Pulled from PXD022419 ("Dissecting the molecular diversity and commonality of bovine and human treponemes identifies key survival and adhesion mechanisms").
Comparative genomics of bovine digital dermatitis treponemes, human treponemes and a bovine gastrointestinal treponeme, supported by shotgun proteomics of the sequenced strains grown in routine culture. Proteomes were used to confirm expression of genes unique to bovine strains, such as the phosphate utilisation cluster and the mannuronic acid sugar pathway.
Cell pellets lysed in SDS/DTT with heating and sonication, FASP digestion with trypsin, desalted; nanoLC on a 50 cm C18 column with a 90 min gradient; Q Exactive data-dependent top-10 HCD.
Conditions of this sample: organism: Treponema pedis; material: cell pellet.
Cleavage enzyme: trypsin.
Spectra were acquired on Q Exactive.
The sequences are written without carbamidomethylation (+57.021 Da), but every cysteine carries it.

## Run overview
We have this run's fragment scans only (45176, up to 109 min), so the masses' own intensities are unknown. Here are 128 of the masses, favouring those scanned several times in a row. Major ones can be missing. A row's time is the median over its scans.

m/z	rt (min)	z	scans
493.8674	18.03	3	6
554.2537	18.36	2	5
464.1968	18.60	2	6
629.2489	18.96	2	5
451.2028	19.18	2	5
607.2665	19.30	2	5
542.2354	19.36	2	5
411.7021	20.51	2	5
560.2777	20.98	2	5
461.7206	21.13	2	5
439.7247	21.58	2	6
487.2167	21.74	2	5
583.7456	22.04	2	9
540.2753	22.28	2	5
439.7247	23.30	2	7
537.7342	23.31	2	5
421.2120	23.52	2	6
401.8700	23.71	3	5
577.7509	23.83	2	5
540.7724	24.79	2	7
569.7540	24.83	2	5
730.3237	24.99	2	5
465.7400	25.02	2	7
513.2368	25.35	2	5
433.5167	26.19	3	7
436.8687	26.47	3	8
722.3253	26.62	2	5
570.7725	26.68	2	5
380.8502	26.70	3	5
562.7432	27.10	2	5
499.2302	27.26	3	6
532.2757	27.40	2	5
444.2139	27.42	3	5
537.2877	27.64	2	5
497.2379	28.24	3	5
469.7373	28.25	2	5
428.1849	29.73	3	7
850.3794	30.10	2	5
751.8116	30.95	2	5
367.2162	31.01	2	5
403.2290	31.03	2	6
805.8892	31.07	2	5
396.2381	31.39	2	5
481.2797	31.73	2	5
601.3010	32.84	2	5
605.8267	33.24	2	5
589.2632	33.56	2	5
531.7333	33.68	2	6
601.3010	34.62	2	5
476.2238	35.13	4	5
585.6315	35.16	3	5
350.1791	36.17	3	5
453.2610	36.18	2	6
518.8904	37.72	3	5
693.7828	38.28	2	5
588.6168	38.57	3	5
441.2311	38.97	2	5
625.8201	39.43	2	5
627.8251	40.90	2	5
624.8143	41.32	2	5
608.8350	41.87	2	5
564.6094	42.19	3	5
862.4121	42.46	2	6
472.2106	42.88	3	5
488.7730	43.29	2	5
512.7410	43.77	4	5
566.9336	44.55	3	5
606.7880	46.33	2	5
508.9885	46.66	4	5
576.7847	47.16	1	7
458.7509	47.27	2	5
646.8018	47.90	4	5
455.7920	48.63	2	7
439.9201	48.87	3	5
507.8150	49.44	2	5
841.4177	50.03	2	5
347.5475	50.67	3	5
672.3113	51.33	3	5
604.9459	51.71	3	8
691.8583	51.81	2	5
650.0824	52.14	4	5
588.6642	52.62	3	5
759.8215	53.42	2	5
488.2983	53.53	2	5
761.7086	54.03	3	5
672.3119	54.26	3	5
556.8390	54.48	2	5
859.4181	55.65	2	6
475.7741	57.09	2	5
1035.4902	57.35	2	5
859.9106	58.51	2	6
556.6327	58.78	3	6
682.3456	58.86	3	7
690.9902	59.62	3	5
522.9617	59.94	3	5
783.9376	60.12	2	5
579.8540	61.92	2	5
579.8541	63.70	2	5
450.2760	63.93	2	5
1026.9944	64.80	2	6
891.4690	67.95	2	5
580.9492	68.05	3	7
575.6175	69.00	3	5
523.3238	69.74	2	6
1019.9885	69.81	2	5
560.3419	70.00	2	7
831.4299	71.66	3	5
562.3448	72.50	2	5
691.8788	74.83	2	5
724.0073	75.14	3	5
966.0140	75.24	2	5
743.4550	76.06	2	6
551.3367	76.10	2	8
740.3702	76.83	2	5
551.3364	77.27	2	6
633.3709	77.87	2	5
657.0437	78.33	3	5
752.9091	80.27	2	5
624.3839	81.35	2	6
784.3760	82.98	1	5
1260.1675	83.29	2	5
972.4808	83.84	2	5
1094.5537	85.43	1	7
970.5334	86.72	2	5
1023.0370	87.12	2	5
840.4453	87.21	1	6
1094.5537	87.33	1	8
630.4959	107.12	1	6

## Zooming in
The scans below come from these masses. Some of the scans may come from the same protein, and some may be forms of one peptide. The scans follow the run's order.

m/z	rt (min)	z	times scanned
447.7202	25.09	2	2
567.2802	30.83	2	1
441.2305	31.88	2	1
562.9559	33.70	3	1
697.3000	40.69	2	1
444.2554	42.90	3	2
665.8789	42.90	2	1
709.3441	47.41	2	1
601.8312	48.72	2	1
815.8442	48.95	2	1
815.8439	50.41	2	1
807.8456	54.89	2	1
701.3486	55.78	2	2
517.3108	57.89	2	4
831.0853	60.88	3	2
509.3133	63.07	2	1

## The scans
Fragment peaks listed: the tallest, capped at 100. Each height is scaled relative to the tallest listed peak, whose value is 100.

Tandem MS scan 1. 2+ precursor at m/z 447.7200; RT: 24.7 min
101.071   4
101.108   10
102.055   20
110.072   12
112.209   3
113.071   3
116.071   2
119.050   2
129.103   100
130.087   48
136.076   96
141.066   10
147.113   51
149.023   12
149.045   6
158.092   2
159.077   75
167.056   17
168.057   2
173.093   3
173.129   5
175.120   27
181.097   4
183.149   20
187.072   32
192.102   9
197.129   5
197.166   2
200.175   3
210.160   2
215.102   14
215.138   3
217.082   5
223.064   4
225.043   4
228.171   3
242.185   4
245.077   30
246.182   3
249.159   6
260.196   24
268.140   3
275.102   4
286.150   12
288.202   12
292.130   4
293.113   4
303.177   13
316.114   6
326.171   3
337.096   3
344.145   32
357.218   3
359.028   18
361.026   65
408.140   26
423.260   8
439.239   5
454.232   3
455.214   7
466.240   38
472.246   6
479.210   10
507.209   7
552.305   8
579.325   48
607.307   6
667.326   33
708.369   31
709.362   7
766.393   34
Assignments: y_1 +R = 175.120, y_2 +Q = 303.177, y_3 +Y = 466.240, y_4 +L = 579.325, y_5 +E = 708.369, b_2 +DA = 187.072, b_3 +E = 316.114, y_1-NH3 = 158.092, y_2-NH3 = 286.150, a_2 = 159.077, Imm-Q = 101.071, Imm-E = 102.055, Imm-Y = 136.076
Putative peptide: DAELYQR (0.98)
Source protein: Tryptophanase (tnaA, S5ZUW7, Treponema pedis)

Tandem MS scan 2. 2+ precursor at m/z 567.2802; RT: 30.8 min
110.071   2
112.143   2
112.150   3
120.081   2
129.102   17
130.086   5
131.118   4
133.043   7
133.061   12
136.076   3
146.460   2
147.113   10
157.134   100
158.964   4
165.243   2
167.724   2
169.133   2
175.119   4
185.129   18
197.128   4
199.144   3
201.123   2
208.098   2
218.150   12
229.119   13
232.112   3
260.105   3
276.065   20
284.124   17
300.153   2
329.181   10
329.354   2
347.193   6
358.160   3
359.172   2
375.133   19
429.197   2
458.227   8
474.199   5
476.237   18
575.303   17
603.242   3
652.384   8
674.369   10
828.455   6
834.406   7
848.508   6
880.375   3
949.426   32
Assignments: y_1 +K = 147.113, y_2 +A = 218.150, y_3 +E = 347.193, y_4 +E = 476.237, y_5 +V = 575.303, y_6 +V = 674.369, y_7 +C = 834.406, y_8 +D = 949.426, b_2 +AI = 185.129, b_3 +D = 300.153, y_1-H2O = 129.102, y_1-NH3 = 130.086, y_2-NH3 = 201.123, y_3-H2O = 329.181, y_4-H2O = 458.227, a_2 = 157.134, internal VV = 199.144, internal ID = 229.119, internal CV-CO = 232.112, internal CV = 260.105, internal DC = 276.065, internal VEE = 358.160, internal CVV = 359.172, internal DCV = 375.133, internal VEEA = 429.197, internal DCVV = 474.199, Imm-C(cam) = 133.043
Putative peptide: AIDCVVEEAK (0.99)
Source protein: Tryptophanase (tnaA, S5ZUW7, Treponema pedis)

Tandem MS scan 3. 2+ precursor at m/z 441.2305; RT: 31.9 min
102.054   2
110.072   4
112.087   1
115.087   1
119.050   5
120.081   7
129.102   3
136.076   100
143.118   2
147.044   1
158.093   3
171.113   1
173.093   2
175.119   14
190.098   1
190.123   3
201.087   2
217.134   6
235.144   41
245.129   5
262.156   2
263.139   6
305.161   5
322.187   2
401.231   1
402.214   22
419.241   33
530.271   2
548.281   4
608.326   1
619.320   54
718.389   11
Assignments: y_1 +R = 175.119, y_2 +F = 322.187, y_3 +P = 419.241, y_4 +E = 548.281, y_5 +A = 619.320, y_6 +V = 718.389, b_2 +YV = 263.139, y_1-NH3 = 158.093, y_2-NH3 = 305.161, y_3-H2O = 401.231, y_3-NH3 = 402.214, y_4-H2O = 530.271, b_2-H2O = 245.129, a_2 = 235.144, internal VA-CO = 143.118, internal VA = 171.113, internal AE-CO = 173.093, internal AE = 201.087, Imm-E = 102.054, Imm-R-NH3 = 112.087, Imm-F = 120.081, Imm-Y = 136.076
Putative peptide: YVAEPFR (0.99)
Source protein: Tryptophanase (tnaA, S5ZUW7, Treponema pedis)

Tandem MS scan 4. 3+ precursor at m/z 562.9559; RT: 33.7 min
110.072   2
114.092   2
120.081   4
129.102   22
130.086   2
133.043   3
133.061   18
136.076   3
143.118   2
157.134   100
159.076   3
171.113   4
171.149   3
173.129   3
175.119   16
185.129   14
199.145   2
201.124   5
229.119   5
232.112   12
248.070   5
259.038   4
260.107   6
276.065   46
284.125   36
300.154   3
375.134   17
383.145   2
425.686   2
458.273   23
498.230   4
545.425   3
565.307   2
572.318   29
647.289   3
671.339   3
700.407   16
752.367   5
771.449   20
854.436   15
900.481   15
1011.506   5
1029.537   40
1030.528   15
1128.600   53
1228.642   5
Relative to scan 2, this peptide measures about 553.30 Da heavier. Shared peaks include scan 2's b_2 and b_3. Moved by the same mass: that scan's y_1 to 700.407 (y_6 here), y_2 to 771.449 (y_7 here), y_3 to 900.481 (y_8 here), y_4 to 1029.537 (y_9 here), y_5 to 1128.600 (y_10 here).
Assignments: y_1 +R = 175.119, y_4 +PSV = 458.273, y_5 +N = 572.318, y_6 +K = 700.407, y_7 +A = 771.449, y_8 +E = 900.481, y_9 +E = 1029.537, y_10 +V = 1128.600, b_2 +AI = 185.129, b_3 +D = 300.154, a_2 = 157.134, internal VV-CO = 171.149, internal VV = 199.145, internal ID-CO = 201.124, internal ID = 229.119, internal CV-CO = 232.112, internal DC-CO = 248.070, internal CV = 260.107, internal DC = 276.065, internal DCV = 375.134, Imm-C(cam) = 133.043
Putative peptide: AIDCVVEEAKNPSVR (0.99)
Source protein: Tryptophanase (tnaA, S5ZUW7, Treponema pedis)

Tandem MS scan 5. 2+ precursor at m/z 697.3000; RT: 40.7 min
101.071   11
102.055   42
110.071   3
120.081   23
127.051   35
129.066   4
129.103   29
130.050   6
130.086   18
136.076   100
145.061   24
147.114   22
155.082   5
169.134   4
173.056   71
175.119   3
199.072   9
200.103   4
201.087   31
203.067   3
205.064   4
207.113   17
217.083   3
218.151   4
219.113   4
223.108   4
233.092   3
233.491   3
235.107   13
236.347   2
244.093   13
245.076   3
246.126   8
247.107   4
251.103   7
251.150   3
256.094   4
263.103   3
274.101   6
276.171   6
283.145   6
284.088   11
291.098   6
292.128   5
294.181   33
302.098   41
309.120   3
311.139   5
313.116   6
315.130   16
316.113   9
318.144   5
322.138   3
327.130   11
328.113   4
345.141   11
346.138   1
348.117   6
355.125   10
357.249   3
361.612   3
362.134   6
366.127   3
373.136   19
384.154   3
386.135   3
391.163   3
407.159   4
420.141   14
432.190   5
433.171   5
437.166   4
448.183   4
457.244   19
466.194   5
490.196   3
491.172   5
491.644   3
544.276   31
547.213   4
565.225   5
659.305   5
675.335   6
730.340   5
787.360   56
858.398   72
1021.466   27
Assignments: y_1 +K = 147.114, y_2 +F = 294.181, y_3 +Y = 457.244, y_4 +S = 544.276, y_5 +D = 659.305, y_6 +A = 730.340, y_7 +G = 787.360, y_8 +A = 858.398, y_9 +Y = 1021.466, b_2 +GD = 173.056, b_3 +E = 302.098, b_4 +A = 373.136, y_1-H2O = 129.103, y_1-NH3 = 130.086, y_2-H2O = 276.171, b_3-H2O = 284.088, b_4-H2O = 355.125, a_2 = 145.061, a_3 = 274.101, a_4 = 345.141, internal AG-CO = 101.071, internal AG = 129.066, internal AGA = 200.103, internal EA = 201.087, internal DS = 203.067, internal AY-CO = 207.113, internal DE-CO = 217.083, internal SY-CO = 223.108, internal SY-H2O = 233.092, internal AY = 235.107, internal GAD = 244.093, internal DE = 245.076, internal SY = 251.103, internal YF-CO = 283.145, internal YAG = 292.128, internal YF = 311.139, internal AGAD = 315.130, internal DEA = 316.113, internal DSY-H2O = 348.117, internal DSY = 366.127, internal ADSY = 437.166, Imm-E = 102.055, Imm-F = 120.081, Imm-Y = 136.076
Putative peptide: GDEAYAGADSYFK (0.99)
Source protein: Tryptophanase (tnaA, S5ZUW7, Treponema pedis)

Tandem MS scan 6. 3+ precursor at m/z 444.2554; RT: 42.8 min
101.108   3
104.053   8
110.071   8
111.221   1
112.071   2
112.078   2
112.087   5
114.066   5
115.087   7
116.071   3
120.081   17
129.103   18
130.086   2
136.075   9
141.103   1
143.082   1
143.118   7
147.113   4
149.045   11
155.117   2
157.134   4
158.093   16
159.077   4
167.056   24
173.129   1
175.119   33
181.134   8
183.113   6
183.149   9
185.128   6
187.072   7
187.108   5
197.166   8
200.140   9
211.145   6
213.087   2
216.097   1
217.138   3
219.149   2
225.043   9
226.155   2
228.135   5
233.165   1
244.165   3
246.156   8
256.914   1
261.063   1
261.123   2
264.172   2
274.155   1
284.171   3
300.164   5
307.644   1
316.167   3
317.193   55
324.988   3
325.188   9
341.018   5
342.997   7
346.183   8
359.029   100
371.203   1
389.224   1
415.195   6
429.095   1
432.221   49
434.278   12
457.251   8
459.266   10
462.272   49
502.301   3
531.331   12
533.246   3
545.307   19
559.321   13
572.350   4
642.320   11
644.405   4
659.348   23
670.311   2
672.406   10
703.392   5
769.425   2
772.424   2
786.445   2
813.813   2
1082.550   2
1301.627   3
Assignments: y_1 +R = 175.119, y_2 +A = 246.156, y_3 +A = 317.193, y_4 +D = 432.221, y_5 +I = 545.307, y_6 +N = 659.348, y_7 +L = 772.424, b_4 = 462.272, b_5 +P = 559.321, b_6 +L = 672.406, b_7 +N = 786.445, y_1-NH3 = 158.093, y_3-NH3 = 300.164, y_4-NH3 = 415.195, y_6-NH3 = 642.320, b_2-H2O = 274.155, b_7-NH3 = 769.425, a_1 = 101.108, a_2 = 264.172, a_4 = 434.278, a_5 = 531.331, internal AA-CO = 115.087, internal AA = 143.082, internal DA-CO = 159.077, internal IP-CO = 183.149, internal DA = 187.072, internal LN-CO = 200.140, internal IP = 211.145, internal LN = 228.135, internal PLN = 325.188, Imm-R-NH3 = 112.087, Imm-Y = 136.075
Putative peptide: KYGIPLNIDAAR (0.99)
Source protein: Tryptophanase (tnaA, S5ZUW7, Treponema pedis)

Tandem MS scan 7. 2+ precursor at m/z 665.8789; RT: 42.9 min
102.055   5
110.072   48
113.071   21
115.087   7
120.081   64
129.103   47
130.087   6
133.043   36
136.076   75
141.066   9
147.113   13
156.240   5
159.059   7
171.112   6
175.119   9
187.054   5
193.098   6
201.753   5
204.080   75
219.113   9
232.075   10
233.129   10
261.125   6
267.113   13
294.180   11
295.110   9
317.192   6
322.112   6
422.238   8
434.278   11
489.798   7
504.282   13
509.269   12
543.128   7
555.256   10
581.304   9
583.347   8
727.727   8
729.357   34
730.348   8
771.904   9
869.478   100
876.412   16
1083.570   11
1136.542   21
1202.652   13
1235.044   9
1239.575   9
Assignments: y_1 +R = 175.119, y_3 +AA = 317.192, y_8 = 869.478, y_11 +YGI = 1202.652, Imm-Y = 136.076
Putative peptide: KYGIPLNIDAAR (0.90)
Source protein: Tryptophanase (tnaA, S5ZUW7, Treponema pedis)
Probable second peptide in the scan: CACSNHEPYFGYSGAFK, charge 3, m/z 665.61; its peaks: y_1 = 147.113, b_2 = 232.075, y_2 = 294.180, y_4 = 422.238, y_5 = 509.269, y_7 = 729.357, y_10 = 1136.542

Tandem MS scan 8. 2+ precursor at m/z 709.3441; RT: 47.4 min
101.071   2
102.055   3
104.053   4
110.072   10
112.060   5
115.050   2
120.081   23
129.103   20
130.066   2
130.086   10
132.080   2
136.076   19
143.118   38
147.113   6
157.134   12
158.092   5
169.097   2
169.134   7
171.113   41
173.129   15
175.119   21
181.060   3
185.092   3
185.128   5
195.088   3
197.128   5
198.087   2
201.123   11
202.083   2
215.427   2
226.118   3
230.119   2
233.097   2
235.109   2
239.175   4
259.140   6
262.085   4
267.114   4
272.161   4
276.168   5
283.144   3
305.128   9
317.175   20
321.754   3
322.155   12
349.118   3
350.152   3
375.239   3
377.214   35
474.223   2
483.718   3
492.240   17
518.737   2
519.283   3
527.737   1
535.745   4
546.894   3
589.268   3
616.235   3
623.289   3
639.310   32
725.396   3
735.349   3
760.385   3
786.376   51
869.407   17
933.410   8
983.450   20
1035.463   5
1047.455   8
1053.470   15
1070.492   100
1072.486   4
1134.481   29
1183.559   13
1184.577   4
Assignments: y_1 +R = 175.119, y_2 +T = 276.168, y_3 +T = 377.214, y_4 +D = 492.240, y_5 +F = 639.310, y_6 +F = 786.376, y_7 +M(+15.99) = 933.410, y_8 +N = 1047.455, y_9 +S = 1134.481, b_2 +VA = 171.113, y_1-NH3 = 158.092, y_2-NH3 = 259.140, y_9-CH4SO = 1070.492, a_2 = 143.118, internal AI-CO = 157.134, internal IS-CO = 173.129, internal AI = 185.128, internal IS = 201.123, internal SN = 202.083, internal NM(+15.99) = 262.085, internal AIS = 272.161, internal SNM(+15.99) = 349.118, Imm-M = 104.053, Imm-F = 120.081
Putative peptide: VAISNM(+15.99)FFDTTR (0.99)
Source protein: Tryptophanase (tnaA, S5ZUW7, Treponema pedis)

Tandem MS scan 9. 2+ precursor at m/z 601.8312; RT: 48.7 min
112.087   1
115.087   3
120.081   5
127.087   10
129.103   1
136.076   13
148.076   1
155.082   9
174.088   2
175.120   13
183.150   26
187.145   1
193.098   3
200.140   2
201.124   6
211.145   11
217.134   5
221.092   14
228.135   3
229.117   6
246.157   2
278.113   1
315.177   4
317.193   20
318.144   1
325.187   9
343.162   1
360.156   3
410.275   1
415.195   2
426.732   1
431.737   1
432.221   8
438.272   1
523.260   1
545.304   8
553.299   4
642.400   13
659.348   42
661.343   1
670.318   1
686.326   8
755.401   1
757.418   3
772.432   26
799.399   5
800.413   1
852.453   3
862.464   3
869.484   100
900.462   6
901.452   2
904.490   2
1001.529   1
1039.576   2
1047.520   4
Against scan 7, the neutral mass is about 128.10 Da lighter. The peaks in common include that scan's y_1, y_3 and y_8.
Assignments: y_1 +R = 175.120, y_2 +A = 246.157, y_3 +A = 317.193, y_4 +D = 432.221, y_5 +I = 545.304, y_6 +N = 659.348, y_7 +L = 772.432, y_8 +P = 869.484, b_2 +YG = 221.092, y_4-NH3 = 415.195, y_7-NH3 = 755.401, y_8-NH3 = 852.453, y_8-NH3++ = 426.732, a_2 = 193.098, internal IP-CO = 183.150, internal LN-CO = 200.140, internal ID-CO = 201.124, internal IP = 211.145, internal LN = 228.135, internal ID = 229.117, internal PLN = 325.187, internal NID = 343.162, internal IPLN = 438.272, internal PLNID = 553.299, Imm-R-NH3 = 112.087, Imm-Y = 136.076
Putative peptide: YGIPLNIDAAR (0.99)
Source protein: Tryptophanase (tnaA, S5ZUW7, Treponema pedis)

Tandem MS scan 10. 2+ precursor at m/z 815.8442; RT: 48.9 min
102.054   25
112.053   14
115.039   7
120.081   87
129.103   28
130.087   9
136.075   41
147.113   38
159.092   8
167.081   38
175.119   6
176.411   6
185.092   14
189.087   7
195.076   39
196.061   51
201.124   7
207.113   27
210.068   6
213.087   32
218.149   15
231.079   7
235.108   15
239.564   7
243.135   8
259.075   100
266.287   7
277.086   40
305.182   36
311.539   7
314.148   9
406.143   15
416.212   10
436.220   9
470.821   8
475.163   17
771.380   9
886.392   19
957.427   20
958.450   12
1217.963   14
Assignments: y_1 +K = 147.113, y_2 +A = 218.149, y_3 +S = 305.182, y_4 +M = 436.220, y_7 +SFT = 771.380, y_8 +D = 886.392, y_9 +A = 957.427, b_2 +EM(+15.99) = 277.086, y_1-H2O = 129.103, y_1-NH3 = 130.087, y_2-NH3 = 201.124, b_2-CH4SO = 213.087, b_2-H2O = 259.075, b_3-H2O = 406.143, a_1 = 102.054, internal FS-CO = 207.113, internal FS = 235.108, Imm-F = 120.081, Imm-Y = 136.075
Putative peptide: EM(+15.99)FSYADSFTMSAK (0.99)
Source protein: Tryptophanase (tnaA, S5ZUW7, Treponema pedis)

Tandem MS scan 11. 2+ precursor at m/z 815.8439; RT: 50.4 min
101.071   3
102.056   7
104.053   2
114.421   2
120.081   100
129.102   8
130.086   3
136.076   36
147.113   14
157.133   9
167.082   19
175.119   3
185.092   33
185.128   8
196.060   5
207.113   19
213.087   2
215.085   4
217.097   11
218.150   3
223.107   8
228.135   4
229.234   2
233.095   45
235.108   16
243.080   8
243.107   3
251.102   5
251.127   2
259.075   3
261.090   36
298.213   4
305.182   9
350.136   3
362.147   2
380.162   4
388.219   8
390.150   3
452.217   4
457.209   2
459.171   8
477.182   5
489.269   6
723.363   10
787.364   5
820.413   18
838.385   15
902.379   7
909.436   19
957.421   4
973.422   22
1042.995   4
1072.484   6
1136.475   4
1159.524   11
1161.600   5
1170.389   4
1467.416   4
Same precursor as scan 10. A modification may sit on another residue here, which would move the fragments between the two sites. The peaks in common include that scan's y_1, y_2 and y_3.
Assignments: y_1 +K = 147.113, y_2 +A = 218.150, y_3 +S = 305.182, y_4 +M(+15.99) = 452.217, y_7 +SFT = 787.364, y_8 +D = 902.379, y_9 +A = 973.422, y_10 +Y = 1136.475, b_2 +EM = 261.090, y_1-H2O = 129.102, y_1-NH3 = 130.086, y_4-CH4SO = 388.219, y_5-CH4SO = 489.269, y_7-CH4SO = 723.363, y_9-CH4SO = 909.436, y_11-CH4SO = 1159.524, b_2-H2O = 243.080, b_3-H2O = 390.150, b_4-H2O = 477.182, a_1 = 102.056, a_2 = 233.095, a_3 = 380.162, internal FS-CO = 207.113, internal FS-H2O = 217.097, internal SY-CO = 223.107, internal FS = 235.108, internal SY = 251.102, internal YAD = 350.136, Imm-M = 104.053, Imm-F = 120.081, Imm-Y = 136.076
Putative peptide: EMFSYADSFTM(+15.99)SAK (0.99)
Source protein: Tryptophanase (tnaA, S5ZUW7, Treponema pedis)

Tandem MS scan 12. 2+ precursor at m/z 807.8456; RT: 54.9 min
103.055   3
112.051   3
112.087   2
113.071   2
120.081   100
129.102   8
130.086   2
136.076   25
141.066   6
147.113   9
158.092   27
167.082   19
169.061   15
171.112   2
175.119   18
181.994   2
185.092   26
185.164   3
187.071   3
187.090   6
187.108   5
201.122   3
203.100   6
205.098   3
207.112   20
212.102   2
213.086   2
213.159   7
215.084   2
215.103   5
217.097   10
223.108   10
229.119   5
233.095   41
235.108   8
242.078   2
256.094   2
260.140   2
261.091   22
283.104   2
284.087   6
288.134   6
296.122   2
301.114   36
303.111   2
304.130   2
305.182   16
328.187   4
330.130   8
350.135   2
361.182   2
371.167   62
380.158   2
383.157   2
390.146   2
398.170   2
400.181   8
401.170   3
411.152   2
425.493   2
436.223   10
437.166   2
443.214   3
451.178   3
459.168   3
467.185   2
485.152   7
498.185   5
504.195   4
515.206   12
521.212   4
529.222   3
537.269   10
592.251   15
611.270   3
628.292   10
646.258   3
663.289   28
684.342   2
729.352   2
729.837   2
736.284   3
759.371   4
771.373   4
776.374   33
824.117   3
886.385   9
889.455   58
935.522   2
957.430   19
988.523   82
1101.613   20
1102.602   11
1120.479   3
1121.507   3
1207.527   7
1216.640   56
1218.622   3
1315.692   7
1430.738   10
Compared with scan 11, the neutral mass is about 16.00 Da lighter. Recurring here: that scan's b_2, y_1 and y_3. Shifted by that mass: scan 11's y_4 to 436.223, y_7 to 771.373, y_8 to 886.385, y_9 to 957.430, y_10 to 1120.479.
Assignments: y_1 +K = 147.113, y_3 +SA = 305.182, y_4 +M = 436.223, y_5 +T = 537.269, y_6 +F = 684.342, y_7 +S = 771.373, y_8 +D = 886.385, y_9 +A = 957.430, y_10 +Y = 1120.479, y_11 +S = 1207.527, b_2 +EM = 261.091, y_1-H2O = 129.102, y_1-NH3 = 130.086, y_2-NH3 = 201.122, b_3-H2O = 390.146, a_2 = 233.095, a_3 = 380.158, internal YAD = 350.135, internal FSY = 398.170, internal SYAD = 437.166, internal DSFT = 451.178, Imm-F = 120.081, Imm-Y = 136.076
Putative peptide: EMFSYADSFTMSAK (0.99)
Source protein: Tryptophanase (tnaA, S5ZUW7, Treponema pedis)
Probable second peptide in the scan: NADVDIVIIAACGER, charge 2, m/z 808.41; its peaks: y_1 = 175.119, b_3 = 301.114, y_3 = 361.182, b_4 = 400.181, b_5 = 515.206, y_4 = 521.212, y_5 = 592.251, b_6 = 628.292, y_6 = 663.289, y_7 = 776.374, y_8 = 889.455, y_9 = 988.523, y_10 = 1101.613, y_11 = 1216.640, y_13 = 1430.738

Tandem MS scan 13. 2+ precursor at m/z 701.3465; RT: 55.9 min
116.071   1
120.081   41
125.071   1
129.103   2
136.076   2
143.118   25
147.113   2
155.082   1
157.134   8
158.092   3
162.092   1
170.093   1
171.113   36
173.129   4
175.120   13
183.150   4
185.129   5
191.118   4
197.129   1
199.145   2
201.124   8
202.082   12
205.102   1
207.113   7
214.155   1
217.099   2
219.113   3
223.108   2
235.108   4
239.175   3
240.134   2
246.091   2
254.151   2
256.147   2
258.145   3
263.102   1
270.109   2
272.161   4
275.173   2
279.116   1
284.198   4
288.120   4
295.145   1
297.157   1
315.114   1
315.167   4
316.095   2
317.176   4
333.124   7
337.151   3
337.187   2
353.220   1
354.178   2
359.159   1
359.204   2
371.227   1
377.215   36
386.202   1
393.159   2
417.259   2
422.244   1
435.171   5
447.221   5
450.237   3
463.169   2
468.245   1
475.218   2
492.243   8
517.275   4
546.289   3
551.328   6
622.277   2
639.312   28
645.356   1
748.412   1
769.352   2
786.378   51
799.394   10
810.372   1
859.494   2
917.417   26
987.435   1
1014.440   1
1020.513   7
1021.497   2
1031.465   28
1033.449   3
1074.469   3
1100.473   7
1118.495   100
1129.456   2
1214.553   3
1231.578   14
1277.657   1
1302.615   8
Against scan 8, this peptide measures about 16.00 Da lighter. Recurring here: scan 8's b_2, y_1, y_3, y_4, y_5 and y_6. Moved by the same mass: scan 8's y_7 to 917.417, y_8 to 1031.465, y_9 to 1118.495.
Assignments: y_1 +R = 175.120, y_3 +TT = 377.215, y_4 +D = 492.243, y_5 +F = 639.312, y_6 +F = 786.378, y_7 +M = 917.417, y_8 +N = 1031.465, y_9 +S = 1118.495, y_10 +I = 1231.578, y_11 +A = 1302.615, b_2 +VA = 171.113, b_3 +I = 284.198, b_4 +S = 371.227, y_1-NH3 = 158.092, y_3-H2O = 359.204, y_4-NH3 = 475.218, y_5-NH3 = 622.277, y_6-NH3 = 769.352, y_8-NH3 = 1014.440, y_9-H2O = 1100.473, y_10-NH3 = 1214.553, b_4-H2O = 353.220, b_5-NH3 = 468.245, a_2 = 143.118, internal AI-CO = 157.134, internal IS-CO = 173.129, internal AI = 185.129, internal IS = 201.124, internal SN = 202.082, internal FD-CO = 235.108, internal NM = 246.091, internal AIS-H2O = 254.151, internal FD = 263.102, internal AIS = 272.161, internal MF = 279.116, internal FF = 295.145, internal ISN-H2O = 297.157, internal SNM-H2O = 315.114, internal ISN = 315.167, internal SNM = 333.124, internal AISN = 386.202, internal NMF = 393.159, Imm-F = 120.081
Putative peptide: VAISNMFFDTTR (0.99)
Source protein: Tryptophanase (tnaA, S5ZUW7, Treponema pedis)

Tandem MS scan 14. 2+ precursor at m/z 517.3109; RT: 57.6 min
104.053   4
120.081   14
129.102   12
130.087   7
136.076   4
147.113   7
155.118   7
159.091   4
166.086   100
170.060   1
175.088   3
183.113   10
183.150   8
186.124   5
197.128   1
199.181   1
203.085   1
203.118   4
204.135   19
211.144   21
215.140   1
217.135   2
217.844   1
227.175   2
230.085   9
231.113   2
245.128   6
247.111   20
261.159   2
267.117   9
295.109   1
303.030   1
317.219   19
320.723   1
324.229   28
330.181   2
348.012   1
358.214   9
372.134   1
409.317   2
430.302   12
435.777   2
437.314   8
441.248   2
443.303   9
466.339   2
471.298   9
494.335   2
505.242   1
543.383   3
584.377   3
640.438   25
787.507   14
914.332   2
Assignments: y_1 +K = 147.113, y_2 +G = 204.135, y_3 +L = 317.219, y_4 +L = 430.302, y_5 +L = 543.383, y_6 +P = 640.438, y_6++ = 320.723, y_7 +F = 787.507, b_2 +VM(+15.99) = 247.111, y_1-H2O = 129.102, y_1-NH3 = 130.087, y_2-H2O = 186.124, b_2-CH4SO = 183.113, b_3-CH4SO = 330.181, internal PLL = 324.229, internal FPL = 358.214, internal PLLL = 437.314, internal FPLL = 471.298, internal PLLLG = 494.335, Imm-M = 104.053, Imm-F = 120.081
Putative peptide: VM(+15.99)FPLLLGK (0.99)
Source protein: Tryptophanase (tnaA, S5ZUW7, Treponema pedis)

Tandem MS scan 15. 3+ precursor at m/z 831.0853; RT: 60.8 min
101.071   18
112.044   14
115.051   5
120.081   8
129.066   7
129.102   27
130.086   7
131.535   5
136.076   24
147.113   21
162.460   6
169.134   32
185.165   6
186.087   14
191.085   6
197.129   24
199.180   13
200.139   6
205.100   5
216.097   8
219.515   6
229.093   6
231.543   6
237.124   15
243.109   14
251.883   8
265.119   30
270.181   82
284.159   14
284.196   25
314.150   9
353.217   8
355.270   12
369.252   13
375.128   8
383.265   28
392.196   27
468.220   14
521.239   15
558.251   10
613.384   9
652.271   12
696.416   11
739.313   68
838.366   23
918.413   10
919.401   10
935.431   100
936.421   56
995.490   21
Assignments: y_1 +K = 147.113, y_3 +NM = 392.196, y_4 +E = 521.239, y_6 +SM = 739.313, y_8 +PV = 935.431, y_8++ = 468.220, b_3 +VGL = 270.181, b_4 +I = 383.265, y_1-NH3 = 130.086, y_8-NH3 = 918.413, b_7-H2O = 696.416, a_2 = 129.102, a_4 = 355.270, internal GG = 115.051, internal AG = 129.066, internal PV-CO = 169.134, internal GQ = 186.087, internal PV = 197.129, internal TN = 216.097, internal NN = 229.093, internal GGQ = 243.109, internal PVS = 284.159, internal GLI = 284.196, Imm-Q = 101.071
Putative peptide: VGLIVMTITNNSAGGQPVSMENMK (0.90)
Source protein: Tryptophanase (tnaA, S5ZUW7, Treponema pedis)

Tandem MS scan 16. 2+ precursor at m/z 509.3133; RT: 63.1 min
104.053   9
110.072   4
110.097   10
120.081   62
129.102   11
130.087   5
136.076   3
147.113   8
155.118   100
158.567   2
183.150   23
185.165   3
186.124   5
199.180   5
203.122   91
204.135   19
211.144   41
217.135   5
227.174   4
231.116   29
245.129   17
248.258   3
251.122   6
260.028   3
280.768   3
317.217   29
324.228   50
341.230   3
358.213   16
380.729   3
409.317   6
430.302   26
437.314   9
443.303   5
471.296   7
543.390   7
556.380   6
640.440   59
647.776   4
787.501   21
Relative to scan 14, this peptide measures about 16.00 Da lighter. Shared peaks include scan 14's y_1, y_2, y_3, y_4, y_5, y_6 and y_7. Moved by the same mass: that scan's b_2 to 231.116.
Assignments: y_1 +K = 147.113, y_2 +G = 204.135, y_3 +L = 317.217, y_4 +L = 430.302, y_5 +L = 543.390, y_6 +P = 640.440, y_7 +F = 787.501, b_2 +VM = 231.116, y_1-H2O = 129.102, y_1-NH3 = 130.087, y_2-H2O = 186.124, a_2 = 203.122, internal PL-CO = 183.150, internal LL-CO = 199.180, internal PL = 211.144, internal FP-CO = 217.135, internal LL = 227.174, internal FP = 245.129, internal PLL = 324.228, internal FPL = 358.213, internal PLLL = 437.314, internal FPLL = 471.296, Imm-M = 104.053, Imm-F = 120.081
Putative peptide: VMFPLLLGK (0.99)
Source protein: Tryptophanase (tnaA, S5ZUW7, Treponema pedis)

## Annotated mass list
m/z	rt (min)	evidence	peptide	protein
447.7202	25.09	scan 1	DAELYQR	tnaA
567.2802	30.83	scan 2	AIDCVVEEAK	tnaA
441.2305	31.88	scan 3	YVAEPFR	tnaA
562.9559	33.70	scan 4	AIDCVVEEAKNPSVR	tnaA
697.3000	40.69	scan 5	GDEAYAGADSYFK	tnaA
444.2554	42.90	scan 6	KYGIPLNIDAAR	tnaA
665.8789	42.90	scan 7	KYGIPLNIDAAR	tnaA
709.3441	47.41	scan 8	VAISNM(+15.99)FFDTTR	tnaA
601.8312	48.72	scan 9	YGIPLNIDAAR	tnaA
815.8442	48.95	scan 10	EM(+15.99)FSYADSFTMSAK	tnaA
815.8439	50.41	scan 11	EMFSYADSFTM(+15.99)SAK	tnaA
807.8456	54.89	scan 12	EMFSYADSFTMSAK	tnaA
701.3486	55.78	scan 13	VAISNMFFDTTR	tnaA
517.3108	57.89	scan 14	VM(+15.99)FPLLLGK	tnaA
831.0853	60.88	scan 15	VGLIVMTITNNSAGGQPVSMENMK	tnaA
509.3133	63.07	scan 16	VMFPLLLGK	tnaA

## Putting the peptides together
- Scans 1, 2, 3, 4, 5, 6, 7, 8, 9, 10, 11, 12, 13, 14, 15 and 16: 11 peptides of Tryptophanase (tnaA, S5ZUW7, Treponema pedis). These scans cover residues 8-14, 72-84, 110-118, 121-132, 142-156, 180-203, 211-222, 248-261 and 277-283 of its 463 residues.